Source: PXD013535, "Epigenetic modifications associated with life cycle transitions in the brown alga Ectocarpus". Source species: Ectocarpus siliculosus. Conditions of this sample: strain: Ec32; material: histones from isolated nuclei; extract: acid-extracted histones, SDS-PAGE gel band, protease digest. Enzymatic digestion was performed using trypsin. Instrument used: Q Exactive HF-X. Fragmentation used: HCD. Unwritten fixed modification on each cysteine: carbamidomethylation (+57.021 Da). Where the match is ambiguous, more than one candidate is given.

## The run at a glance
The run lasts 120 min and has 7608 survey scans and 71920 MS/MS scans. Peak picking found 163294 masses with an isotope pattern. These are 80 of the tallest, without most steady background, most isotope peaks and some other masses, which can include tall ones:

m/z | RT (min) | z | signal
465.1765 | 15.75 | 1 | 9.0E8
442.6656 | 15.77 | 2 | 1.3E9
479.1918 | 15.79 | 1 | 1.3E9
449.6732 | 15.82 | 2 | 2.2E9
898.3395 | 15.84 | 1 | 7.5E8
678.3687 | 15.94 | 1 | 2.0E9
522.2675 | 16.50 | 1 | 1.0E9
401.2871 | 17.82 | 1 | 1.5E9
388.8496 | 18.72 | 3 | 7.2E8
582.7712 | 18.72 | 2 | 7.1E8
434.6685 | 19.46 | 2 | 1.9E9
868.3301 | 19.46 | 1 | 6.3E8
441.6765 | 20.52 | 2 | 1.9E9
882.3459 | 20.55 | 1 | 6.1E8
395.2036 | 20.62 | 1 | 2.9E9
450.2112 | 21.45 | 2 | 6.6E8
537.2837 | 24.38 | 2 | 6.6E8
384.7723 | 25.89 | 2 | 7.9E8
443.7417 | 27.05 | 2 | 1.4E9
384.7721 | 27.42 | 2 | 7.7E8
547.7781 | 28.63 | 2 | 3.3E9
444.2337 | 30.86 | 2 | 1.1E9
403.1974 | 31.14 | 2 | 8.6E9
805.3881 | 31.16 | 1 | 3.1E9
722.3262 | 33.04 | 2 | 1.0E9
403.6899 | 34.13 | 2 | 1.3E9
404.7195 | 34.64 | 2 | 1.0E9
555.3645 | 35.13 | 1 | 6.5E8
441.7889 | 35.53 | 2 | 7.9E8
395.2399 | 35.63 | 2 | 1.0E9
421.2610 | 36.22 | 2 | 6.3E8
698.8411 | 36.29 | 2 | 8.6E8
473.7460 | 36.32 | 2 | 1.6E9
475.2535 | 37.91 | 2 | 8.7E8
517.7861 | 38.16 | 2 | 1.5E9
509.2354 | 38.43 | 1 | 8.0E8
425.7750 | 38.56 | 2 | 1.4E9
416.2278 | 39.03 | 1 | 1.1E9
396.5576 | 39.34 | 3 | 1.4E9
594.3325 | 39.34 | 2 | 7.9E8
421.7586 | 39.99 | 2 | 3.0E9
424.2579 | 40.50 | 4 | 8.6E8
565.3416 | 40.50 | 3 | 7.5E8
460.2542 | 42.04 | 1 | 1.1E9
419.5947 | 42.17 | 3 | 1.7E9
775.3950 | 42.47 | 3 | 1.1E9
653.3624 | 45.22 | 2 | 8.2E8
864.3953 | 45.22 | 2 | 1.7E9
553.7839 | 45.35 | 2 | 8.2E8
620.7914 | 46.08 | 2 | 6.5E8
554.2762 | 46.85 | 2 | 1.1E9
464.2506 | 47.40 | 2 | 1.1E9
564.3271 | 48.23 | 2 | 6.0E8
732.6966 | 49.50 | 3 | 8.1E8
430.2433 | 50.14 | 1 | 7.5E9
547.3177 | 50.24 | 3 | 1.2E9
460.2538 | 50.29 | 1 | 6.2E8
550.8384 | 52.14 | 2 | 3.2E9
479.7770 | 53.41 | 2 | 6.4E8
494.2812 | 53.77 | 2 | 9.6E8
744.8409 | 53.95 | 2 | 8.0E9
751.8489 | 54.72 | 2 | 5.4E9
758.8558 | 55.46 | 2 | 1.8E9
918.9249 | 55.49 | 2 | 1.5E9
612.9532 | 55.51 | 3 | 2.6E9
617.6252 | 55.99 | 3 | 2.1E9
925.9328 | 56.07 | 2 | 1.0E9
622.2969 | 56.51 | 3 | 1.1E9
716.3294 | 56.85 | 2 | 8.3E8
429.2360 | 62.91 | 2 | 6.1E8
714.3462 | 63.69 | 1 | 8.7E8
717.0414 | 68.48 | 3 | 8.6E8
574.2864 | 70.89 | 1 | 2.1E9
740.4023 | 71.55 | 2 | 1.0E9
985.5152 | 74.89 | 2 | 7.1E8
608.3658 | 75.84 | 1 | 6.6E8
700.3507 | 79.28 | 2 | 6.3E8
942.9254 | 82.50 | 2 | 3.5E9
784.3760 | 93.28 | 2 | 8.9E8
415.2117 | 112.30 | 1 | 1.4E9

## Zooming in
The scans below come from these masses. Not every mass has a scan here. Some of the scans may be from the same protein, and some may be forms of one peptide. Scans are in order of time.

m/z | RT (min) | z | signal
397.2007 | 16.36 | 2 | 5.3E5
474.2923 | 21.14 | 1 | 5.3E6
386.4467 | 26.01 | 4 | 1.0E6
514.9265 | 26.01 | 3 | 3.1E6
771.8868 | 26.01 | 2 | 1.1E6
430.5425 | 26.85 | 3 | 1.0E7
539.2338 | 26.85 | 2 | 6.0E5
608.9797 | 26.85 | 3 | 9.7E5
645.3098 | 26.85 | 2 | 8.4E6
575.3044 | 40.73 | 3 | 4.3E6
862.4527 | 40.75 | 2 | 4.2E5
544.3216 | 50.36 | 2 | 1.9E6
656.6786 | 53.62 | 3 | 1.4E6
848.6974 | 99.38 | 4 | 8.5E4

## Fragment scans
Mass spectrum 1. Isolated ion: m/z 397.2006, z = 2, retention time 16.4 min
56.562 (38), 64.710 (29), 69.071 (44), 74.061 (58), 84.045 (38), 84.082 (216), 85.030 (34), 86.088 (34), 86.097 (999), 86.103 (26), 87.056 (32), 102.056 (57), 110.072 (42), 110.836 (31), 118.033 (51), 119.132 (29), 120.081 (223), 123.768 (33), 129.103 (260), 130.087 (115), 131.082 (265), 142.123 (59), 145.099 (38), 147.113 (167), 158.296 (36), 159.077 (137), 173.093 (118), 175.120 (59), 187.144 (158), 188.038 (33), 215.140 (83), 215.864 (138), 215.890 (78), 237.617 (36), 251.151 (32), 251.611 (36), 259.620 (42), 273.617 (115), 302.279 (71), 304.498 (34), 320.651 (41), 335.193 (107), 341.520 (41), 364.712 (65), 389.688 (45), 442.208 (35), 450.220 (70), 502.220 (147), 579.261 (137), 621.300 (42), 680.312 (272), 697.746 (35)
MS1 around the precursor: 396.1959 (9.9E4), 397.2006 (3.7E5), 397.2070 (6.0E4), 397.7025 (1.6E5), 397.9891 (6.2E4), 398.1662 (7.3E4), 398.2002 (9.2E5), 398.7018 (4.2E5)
Possible sequences:
1. ITEDSTK - 85%
2. something unlisted - 15%
Source protein: ATP synthase subunit beta (Esi_0327_0021, D7FXG1)
Interpreted peaks: 147.11 y1; 335.19 y3; 450.22 y4; 579.26 y5; 680.31 y6; 215.14 b2; 129.10 y1-H2O; 130.09 y1-NH3; 187.14 a2; 74.06 immonium T; 84.05 immonium E-H2O; 84.08 immonium K-NH3; 86.10 immonium L/I; 102.06 immonium E

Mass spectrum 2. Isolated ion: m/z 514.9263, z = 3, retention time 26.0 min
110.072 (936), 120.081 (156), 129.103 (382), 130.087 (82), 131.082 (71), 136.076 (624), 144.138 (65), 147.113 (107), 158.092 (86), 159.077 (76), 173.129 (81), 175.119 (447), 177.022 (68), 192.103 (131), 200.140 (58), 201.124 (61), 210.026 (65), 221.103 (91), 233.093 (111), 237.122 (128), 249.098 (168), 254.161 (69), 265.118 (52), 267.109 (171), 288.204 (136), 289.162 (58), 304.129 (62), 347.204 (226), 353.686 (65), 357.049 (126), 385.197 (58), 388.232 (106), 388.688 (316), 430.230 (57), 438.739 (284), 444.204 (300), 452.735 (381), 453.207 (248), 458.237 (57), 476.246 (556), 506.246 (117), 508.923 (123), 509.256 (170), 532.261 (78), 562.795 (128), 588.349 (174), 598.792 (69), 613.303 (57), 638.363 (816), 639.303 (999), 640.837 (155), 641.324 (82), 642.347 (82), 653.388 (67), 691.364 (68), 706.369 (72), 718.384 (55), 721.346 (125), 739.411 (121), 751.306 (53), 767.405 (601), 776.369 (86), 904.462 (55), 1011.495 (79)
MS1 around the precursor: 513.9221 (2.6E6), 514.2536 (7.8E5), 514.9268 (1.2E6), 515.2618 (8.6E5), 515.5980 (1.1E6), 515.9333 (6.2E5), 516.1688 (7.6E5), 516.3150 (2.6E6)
Possible sequences:
1. PRVIGDEHYETAR - 99%
Source protein: ATP synthase subunit beta (Esi_0327_0021, D7FXG1)
Interpreted peaks: 175.12 y1; 347.20 y3; 476.25 y4; 776.37 y6; 388.69 y6^2; 453.21 y7^2; 254.16 b2; 638.36 b6; 767.41 b7; 904.46 b8; 452.74 b8^2; 598.79 b10^2; 158.09 y1-NH3; 458.24 y4-H2O; 444.20 y7-H2O^2; 739.41 a7; 508.92 precursor-H2O^3; 509.26 precursor-NH3^3; 249.10 internal EH-H2O; 267.11 internal EH; 110.07 immonium H; 136.08 immonium Y

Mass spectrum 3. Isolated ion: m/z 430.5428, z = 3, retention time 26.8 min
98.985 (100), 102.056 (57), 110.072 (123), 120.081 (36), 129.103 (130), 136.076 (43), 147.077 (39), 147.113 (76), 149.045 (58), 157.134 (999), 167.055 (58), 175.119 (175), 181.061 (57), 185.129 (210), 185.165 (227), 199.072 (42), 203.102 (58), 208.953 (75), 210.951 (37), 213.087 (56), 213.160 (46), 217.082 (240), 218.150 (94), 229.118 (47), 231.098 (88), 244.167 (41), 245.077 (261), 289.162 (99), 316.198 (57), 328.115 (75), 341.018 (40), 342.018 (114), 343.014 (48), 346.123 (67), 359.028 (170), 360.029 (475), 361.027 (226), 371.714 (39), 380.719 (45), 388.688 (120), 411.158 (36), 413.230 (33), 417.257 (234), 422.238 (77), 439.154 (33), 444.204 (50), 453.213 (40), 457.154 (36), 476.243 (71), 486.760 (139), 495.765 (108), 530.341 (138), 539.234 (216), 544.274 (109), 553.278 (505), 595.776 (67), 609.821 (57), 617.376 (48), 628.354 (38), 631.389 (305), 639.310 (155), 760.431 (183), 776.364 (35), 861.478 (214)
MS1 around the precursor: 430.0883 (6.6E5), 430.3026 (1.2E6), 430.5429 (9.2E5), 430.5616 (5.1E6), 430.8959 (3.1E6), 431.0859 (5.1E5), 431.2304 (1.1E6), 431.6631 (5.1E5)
Relative to scan 2, this peptide measures about 253.15 Da lighter. Recurring here: that scan's y1, y4, y6, y6^2 and y7^2.
Possible sequences:
1. VIGDEHYETAR - 99%
Source protein: ATP synthase subunit beta (Esi_0327_0021, D7FXG1)
Interpreted peaks: 175.12 y1; 476.24 y4; 639.31 y5; 776.36 y6; 388.69 y6^2; 453.21 y7^2; 539.23 y9^2; 595.78 y10^2; 213.16 b2; 444.20 y7-H2O^2; 185.17 a2; 102.06 immonium E; 110.07 immonium H; 136.08 immonium Y
Probable second peptide in the scan: ALDETETIKNR, charge 3, m/z 430.56; its peaks: 185.13 b2; 289.16 y2; 417.26 y3; 530.34 y4; 631.39 y5; 760.43 y6; 861.48 y7

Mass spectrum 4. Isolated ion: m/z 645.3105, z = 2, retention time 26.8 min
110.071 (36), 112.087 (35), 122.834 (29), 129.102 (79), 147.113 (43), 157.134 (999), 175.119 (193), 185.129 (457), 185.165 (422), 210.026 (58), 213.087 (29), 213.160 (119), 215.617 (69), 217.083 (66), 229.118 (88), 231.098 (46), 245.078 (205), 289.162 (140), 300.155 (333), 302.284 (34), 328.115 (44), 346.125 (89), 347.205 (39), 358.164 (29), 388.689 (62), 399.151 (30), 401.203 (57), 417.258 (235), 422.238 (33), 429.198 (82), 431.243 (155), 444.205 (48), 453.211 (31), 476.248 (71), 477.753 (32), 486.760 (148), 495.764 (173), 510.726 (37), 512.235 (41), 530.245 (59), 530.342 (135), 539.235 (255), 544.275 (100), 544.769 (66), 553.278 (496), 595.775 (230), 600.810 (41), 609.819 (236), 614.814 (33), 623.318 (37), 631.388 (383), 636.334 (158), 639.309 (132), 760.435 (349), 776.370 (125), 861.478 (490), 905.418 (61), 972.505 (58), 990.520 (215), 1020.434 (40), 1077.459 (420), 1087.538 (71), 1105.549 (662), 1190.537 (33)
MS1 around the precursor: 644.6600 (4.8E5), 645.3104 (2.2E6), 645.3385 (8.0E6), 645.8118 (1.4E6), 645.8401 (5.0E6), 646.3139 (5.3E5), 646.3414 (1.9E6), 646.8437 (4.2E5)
Same neutral mass as scan 3, in a different charge state and at about the same time. Shared peaks include that scan's y1, y4, y5, y6, y6^2, y7^2, y9^2 and y10^2.
Possible sequences:
1. VIGDEHYETAR - 99%
Source protein: ATP synthase subunit beta (Esi_0327_0021, D7FXG1)
Interpreted peaks: 175.12 y1; 347.21 y3; 476.25 y4; 639.31 y5; 776.37 y6; 388.69 y6^2; 905.42 y7; 453.21 y7^2; 1020.43 y8; 510.73 y8^2; 1077.46 y9; 539.24 y9^2; 1190.54 y10; 595.78 y10^2; 213.16 b2; 444.21 y7-H2O^2; 185.17 a2; 110.07 immonium H; 112.09 immonium R-NH3
Probable second peptide in the scan: ALDETETIKNR, charge 2, m/z 645.34; its peaks: 185.13 b2; 289.16 y2; 300.16 b3; 417.26 y3; 429.20 b4; 530.25 b5; 530.34 y4; 631.39 y5; 760.44 y6; 861.48 y7; 990.52 y8; 1105.55 y9

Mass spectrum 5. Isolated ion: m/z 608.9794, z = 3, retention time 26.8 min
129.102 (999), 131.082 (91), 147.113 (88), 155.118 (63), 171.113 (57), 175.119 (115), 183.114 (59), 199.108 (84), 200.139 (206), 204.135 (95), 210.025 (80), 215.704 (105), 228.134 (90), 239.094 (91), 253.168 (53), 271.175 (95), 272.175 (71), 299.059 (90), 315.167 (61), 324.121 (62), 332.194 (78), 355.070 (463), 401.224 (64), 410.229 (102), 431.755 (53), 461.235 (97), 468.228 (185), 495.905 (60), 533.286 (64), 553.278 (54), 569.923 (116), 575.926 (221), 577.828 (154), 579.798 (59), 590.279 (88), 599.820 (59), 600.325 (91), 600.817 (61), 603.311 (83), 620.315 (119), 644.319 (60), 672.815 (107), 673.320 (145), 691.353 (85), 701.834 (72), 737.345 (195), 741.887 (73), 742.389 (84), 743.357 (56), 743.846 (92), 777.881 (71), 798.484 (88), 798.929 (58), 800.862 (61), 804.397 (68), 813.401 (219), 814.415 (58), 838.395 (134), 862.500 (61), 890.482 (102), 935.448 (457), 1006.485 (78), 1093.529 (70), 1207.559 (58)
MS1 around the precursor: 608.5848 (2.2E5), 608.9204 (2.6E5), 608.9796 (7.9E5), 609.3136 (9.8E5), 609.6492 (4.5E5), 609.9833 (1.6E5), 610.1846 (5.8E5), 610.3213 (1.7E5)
Possible sequences:
1. AKAPIHNSAPTFEEQGK - 99%
Source protein: ATP synthase subunit beta (Esi_0327_0021, D7FXG1)
Interpreted peaks: 147.11 y1; 204.14 y2; 332.19 y3; 461.24 y4; 590.28 y5; 737.35 y6; 838.40 y7; 935.45 y8; 468.23 y8^2; 1006.49 y9; 1207.56 y11; 672.82 y12^2; 777.88 y14^2; 813.40 y15^2; 200.14 b2; 271.18 b3; 410.23 b8^2; 890.48 b9; 129.10 y1-H2O; 315.17 y3-NH3; 804.40 y15-H2O^2; 183.11 b2-NH3; 253.17 b3-H2O; 401.22 b8-H2O^2; 603.31 precursor-NH3^3; 620.32 internal PIHNSA; 673.32 y12^2+i

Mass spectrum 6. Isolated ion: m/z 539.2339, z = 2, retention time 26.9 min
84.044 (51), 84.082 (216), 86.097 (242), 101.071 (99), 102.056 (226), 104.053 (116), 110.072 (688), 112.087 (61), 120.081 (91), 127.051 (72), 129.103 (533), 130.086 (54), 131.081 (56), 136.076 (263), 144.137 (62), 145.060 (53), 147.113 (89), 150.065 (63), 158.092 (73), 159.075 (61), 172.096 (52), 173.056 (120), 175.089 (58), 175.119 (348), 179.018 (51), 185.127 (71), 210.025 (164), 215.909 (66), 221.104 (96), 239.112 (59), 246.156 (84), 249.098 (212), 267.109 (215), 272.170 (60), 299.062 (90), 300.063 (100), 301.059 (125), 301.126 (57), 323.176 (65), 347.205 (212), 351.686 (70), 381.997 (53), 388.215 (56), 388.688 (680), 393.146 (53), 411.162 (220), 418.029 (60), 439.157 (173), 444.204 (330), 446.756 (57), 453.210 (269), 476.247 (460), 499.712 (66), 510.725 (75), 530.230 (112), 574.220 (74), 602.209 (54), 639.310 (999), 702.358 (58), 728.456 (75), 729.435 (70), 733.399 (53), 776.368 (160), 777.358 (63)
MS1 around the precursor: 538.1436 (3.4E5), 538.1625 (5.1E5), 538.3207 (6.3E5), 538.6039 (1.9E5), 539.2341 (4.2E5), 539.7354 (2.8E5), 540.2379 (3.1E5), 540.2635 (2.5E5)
Against scan 4, the neutral mass is about 212.15 Da lighter. The two peak together, so the shorter may have broken off the longer in the ion source. Recurring here: that scan's y1, y3, y4, y5, y6, y6^2, y7^2 and y8^2.
Possible sequences:
1. GDEHYETAR - 99%
Source protein: ATP synthase subunit beta (Esi_0327_0021, D7FXG1)
Interpreted peaks: 175.12 y1; 246.16 y2; 347.21 y3; 476.25 y4; 639.31 y5; 776.37 y6; 388.69 y6^2; 453.21 y7^2; 510.73 y8^2; 173.06 b2; 439.16 b4; 158.09 y1-NH3; 444.20 y7-H2O^2; 145.06 a2; 411.16 a4; 530.23 precursor-H2O^2; 249.10 internal EH-H2O; 267.11 internal EH; 84.04 immonium E-H2O; 102.06 immonium E; 110.07 immonium H; 112.09 immonium R-NH3; 136.08 immonium Y

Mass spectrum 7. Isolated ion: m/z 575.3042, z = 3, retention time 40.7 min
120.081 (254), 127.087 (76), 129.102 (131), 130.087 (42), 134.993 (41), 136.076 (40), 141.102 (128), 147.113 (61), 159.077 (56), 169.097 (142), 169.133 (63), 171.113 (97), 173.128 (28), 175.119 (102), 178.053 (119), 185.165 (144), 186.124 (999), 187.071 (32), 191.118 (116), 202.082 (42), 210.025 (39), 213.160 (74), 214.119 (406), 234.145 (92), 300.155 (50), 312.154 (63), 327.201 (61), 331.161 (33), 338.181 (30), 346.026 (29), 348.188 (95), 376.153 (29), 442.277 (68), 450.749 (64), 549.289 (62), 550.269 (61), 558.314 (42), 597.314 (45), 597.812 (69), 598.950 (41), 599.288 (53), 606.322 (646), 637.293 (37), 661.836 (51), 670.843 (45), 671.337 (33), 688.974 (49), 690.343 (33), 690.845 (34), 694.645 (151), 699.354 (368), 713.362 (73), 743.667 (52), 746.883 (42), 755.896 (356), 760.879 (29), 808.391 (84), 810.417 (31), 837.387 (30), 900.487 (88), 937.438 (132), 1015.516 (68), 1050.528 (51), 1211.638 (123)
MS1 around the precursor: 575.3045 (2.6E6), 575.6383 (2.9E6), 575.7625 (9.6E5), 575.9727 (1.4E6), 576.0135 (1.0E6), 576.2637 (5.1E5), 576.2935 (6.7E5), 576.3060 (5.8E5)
Possible sequences:
1. NVIGEPVDERGPINSK - 99%
Source protein: ATP synthase subunit beta (Esi_0327_0021, D7FXG1)
Interpreted peaks: 147.11 y1; 234.15 y2; 348.19 y3; 900.49 y8; 450.75 y8^2; 1015.52 y9; 1211.64 y11; 606.32 y11^2; 670.84 y12^2; 699.35 y13^2; 755.90 y14^2; 214.12 b2; 327.20 b3; 129.10 y1-H2O; 130.09 y1-NH3; 331.16 y3-NH3; 597.31 y11-H2O^2; 597.81 y11-NH3^2; 661.84 y12-H2O^2; 690.34 y13-H2O^2; 690.85 y13-NH3^2; 186.12 a2; 159.08 internal GE-CO; 171.11 internal IG; 185.17 internal VI-CO; 187.07 internal GE; 202.08 internal NS; 213.16 internal VI; 300.16 internal IGE; 312.15 internal PVD

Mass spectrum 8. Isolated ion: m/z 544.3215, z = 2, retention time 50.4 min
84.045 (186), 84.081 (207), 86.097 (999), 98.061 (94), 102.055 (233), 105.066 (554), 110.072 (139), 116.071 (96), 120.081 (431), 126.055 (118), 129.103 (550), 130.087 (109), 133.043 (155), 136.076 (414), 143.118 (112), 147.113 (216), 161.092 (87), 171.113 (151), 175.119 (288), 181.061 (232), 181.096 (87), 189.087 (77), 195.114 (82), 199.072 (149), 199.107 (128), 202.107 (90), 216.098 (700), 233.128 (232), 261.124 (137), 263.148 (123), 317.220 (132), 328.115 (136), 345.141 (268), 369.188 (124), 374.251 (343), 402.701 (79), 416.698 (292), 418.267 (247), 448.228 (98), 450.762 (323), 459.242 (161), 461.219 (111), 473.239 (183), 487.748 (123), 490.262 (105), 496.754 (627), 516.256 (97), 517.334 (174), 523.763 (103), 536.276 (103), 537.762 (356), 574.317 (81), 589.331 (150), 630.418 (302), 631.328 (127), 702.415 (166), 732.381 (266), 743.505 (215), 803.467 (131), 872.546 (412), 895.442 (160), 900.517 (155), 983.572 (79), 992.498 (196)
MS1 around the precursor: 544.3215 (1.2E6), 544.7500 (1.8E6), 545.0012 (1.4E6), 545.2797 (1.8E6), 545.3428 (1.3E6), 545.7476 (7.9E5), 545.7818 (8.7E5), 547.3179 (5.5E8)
Possible sequences:
1. SQEILVTGIK - 99%
Source protein: ATP synthase subunit beta (Esi_0327_0021, D7FXG1)
Interpreted peaks: 147.11 y1; 317.22 y3; 418.27 y4; 517.33 y5; 630.42 y6; 743.51 y7; 872.55 y8; 216.10 b2; 345.14 b3; 129.10 y1-H2O; 130.09 y1-NH3; 983.57 y9-NH3; 199.07 b2-NH3; 328.12 b3-NH3; 84.05 immonium E-H2O; 84.08 immonium K-NH3; 86.10 immonium L/I; 102.06 immonium E

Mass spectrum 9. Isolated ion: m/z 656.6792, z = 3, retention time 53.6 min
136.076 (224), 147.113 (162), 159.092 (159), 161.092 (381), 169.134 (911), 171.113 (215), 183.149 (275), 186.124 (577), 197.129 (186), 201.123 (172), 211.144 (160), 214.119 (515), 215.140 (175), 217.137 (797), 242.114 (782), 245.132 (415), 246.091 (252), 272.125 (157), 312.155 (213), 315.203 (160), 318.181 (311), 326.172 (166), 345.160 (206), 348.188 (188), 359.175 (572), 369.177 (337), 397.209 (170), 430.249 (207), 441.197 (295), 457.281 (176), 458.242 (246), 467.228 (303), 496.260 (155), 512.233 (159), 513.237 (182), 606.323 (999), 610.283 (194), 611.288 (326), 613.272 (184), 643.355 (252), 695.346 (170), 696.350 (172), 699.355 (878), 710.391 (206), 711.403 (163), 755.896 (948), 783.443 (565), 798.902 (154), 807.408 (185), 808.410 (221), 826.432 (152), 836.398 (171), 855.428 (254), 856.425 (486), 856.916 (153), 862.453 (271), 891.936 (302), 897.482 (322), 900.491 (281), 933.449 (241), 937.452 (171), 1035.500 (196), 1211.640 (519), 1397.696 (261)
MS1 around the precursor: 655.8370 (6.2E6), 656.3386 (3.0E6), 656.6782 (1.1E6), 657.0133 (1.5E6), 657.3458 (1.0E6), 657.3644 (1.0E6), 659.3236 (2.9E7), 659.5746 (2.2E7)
Compared with scan 7, the neutral mass is about 244.12 Da heavier. Recurring here: that scan's y1, y3, y8, y11, y11^2, y13^2 and y14^2. Moved by the same mass: scan 7's b2 to 458.24 (b4 here).
Possible sequences:
1. IMNVIGEPVDERGPINSK - 90%
Source protein: ATP synthase subunit beta (Esi_0327_0021, D7FXG1)
Interpreted peaks: 147.11 y1; 348.19 y3; 900.49 y8; 1211.64 y11; 606.32 y11^2; 1397.70 y13; 699.36 y13^2; 755.90 y14^2; 862.45 y16^2; 245.13 b2; 359.18 b3; 458.24 b4; 217.14 a2; 430.25 a4; 312.16 internal PVD; 326.17 internal EPV; 345.16 internal MNV; 397.21 internal IGEP; 441.20 internal EPVD

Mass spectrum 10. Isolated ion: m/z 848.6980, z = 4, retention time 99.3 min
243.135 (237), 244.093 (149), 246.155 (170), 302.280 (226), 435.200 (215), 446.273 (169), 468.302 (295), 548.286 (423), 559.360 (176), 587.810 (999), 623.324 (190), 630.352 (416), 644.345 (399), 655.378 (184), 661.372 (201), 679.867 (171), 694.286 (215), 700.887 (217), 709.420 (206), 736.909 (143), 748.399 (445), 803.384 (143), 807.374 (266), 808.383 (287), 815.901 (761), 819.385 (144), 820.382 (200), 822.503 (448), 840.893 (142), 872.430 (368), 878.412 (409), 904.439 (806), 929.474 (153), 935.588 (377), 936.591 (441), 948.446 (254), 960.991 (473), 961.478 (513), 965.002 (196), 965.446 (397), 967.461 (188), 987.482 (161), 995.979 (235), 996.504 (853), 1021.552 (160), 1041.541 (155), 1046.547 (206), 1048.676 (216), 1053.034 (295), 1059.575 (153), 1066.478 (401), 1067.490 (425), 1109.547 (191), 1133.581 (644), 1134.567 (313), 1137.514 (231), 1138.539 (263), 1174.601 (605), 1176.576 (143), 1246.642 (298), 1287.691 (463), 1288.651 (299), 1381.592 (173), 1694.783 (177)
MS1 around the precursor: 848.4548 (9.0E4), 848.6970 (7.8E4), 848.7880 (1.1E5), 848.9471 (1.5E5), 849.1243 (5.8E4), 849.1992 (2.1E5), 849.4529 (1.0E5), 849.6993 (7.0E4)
Possible sequences:
1. LLQDYKGLQ[Deamidated]EIIAILGMDELSEDDKLTVAR via the M+1 peak - 20%
2. LLQ[Deamidated]DYKGLQEIIAILGMDELSEDDKLTVAR via the M+1 peak - 20%
3. LLQDYKGLQEIIAILGMDELSEDDKLTVAR via the M+2 peak - 15%
4. something unlisted - 45%
Source protein: ATP synthase subunit beta (Esi_0327_0021, D7FXG1), if the peptide is right
Interpreted peaks for the first candidate: 246.16 y2; 446.27 y4; 559.36 y5; 1046.55 y9; 1133.58 y10

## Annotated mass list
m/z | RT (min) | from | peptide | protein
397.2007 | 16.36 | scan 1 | ITEDSTK | ATP synthase subunit beta (D7FXG1)
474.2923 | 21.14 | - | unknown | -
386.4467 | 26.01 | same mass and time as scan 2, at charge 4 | PRVIGDEHYETAR | ATP synthase subunit beta (D7FXG1)
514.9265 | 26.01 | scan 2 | PRVIGDEHYETAR | ATP synthase subunit beta (D7FXG1)
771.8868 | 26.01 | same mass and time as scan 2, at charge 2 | PRVIGDEHYETAR | ATP synthase subunit beta (D7FXG1)
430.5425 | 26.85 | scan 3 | VIGDEHYETAR | ATP synthase subunit beta (D7FXG1)
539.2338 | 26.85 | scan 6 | GDEHYETAR | ATP synthase subunit beta (D7FXG1)
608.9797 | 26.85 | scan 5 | AKAPIHNSAPTFEEQGK | ATP synthase subunit beta (D7FXG1)
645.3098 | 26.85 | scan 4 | VIGDEHYETAR | ATP synthase subunit beta (D7FXG1)
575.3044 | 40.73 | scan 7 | NVIGEPVDERGPINSK | ATP synthase subunit beta (D7FXG1)
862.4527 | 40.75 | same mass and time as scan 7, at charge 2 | NVIGEPVDERGPINSK | ATP synthase subunit beta (D7FXG1)
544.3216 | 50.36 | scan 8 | SQEILVTGIK | ATP synthase subunit beta (D7FXG1)
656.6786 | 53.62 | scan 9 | IMNVIGEPVDERGPINSK | ATP synthase subunit beta (D7FXG1)
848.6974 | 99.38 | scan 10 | LLQDYKGLQ[Deamidated]EIIAILGMDELSEDDKLTVAR via the M+1 peak (only a guess) | ATP synthase subunit beta (D7FXG1), if the peptide is right

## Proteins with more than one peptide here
- Scans 1, 2, 3, 4, 5, 6, 7, 8 and 9: 8 peptides of ATP synthase subunit beta (Esi_0327_0021, D7FXG1). These scans cover residues 121-165, 235-241 and 390-402 of its 508 residues. Scan 10 may belong here too.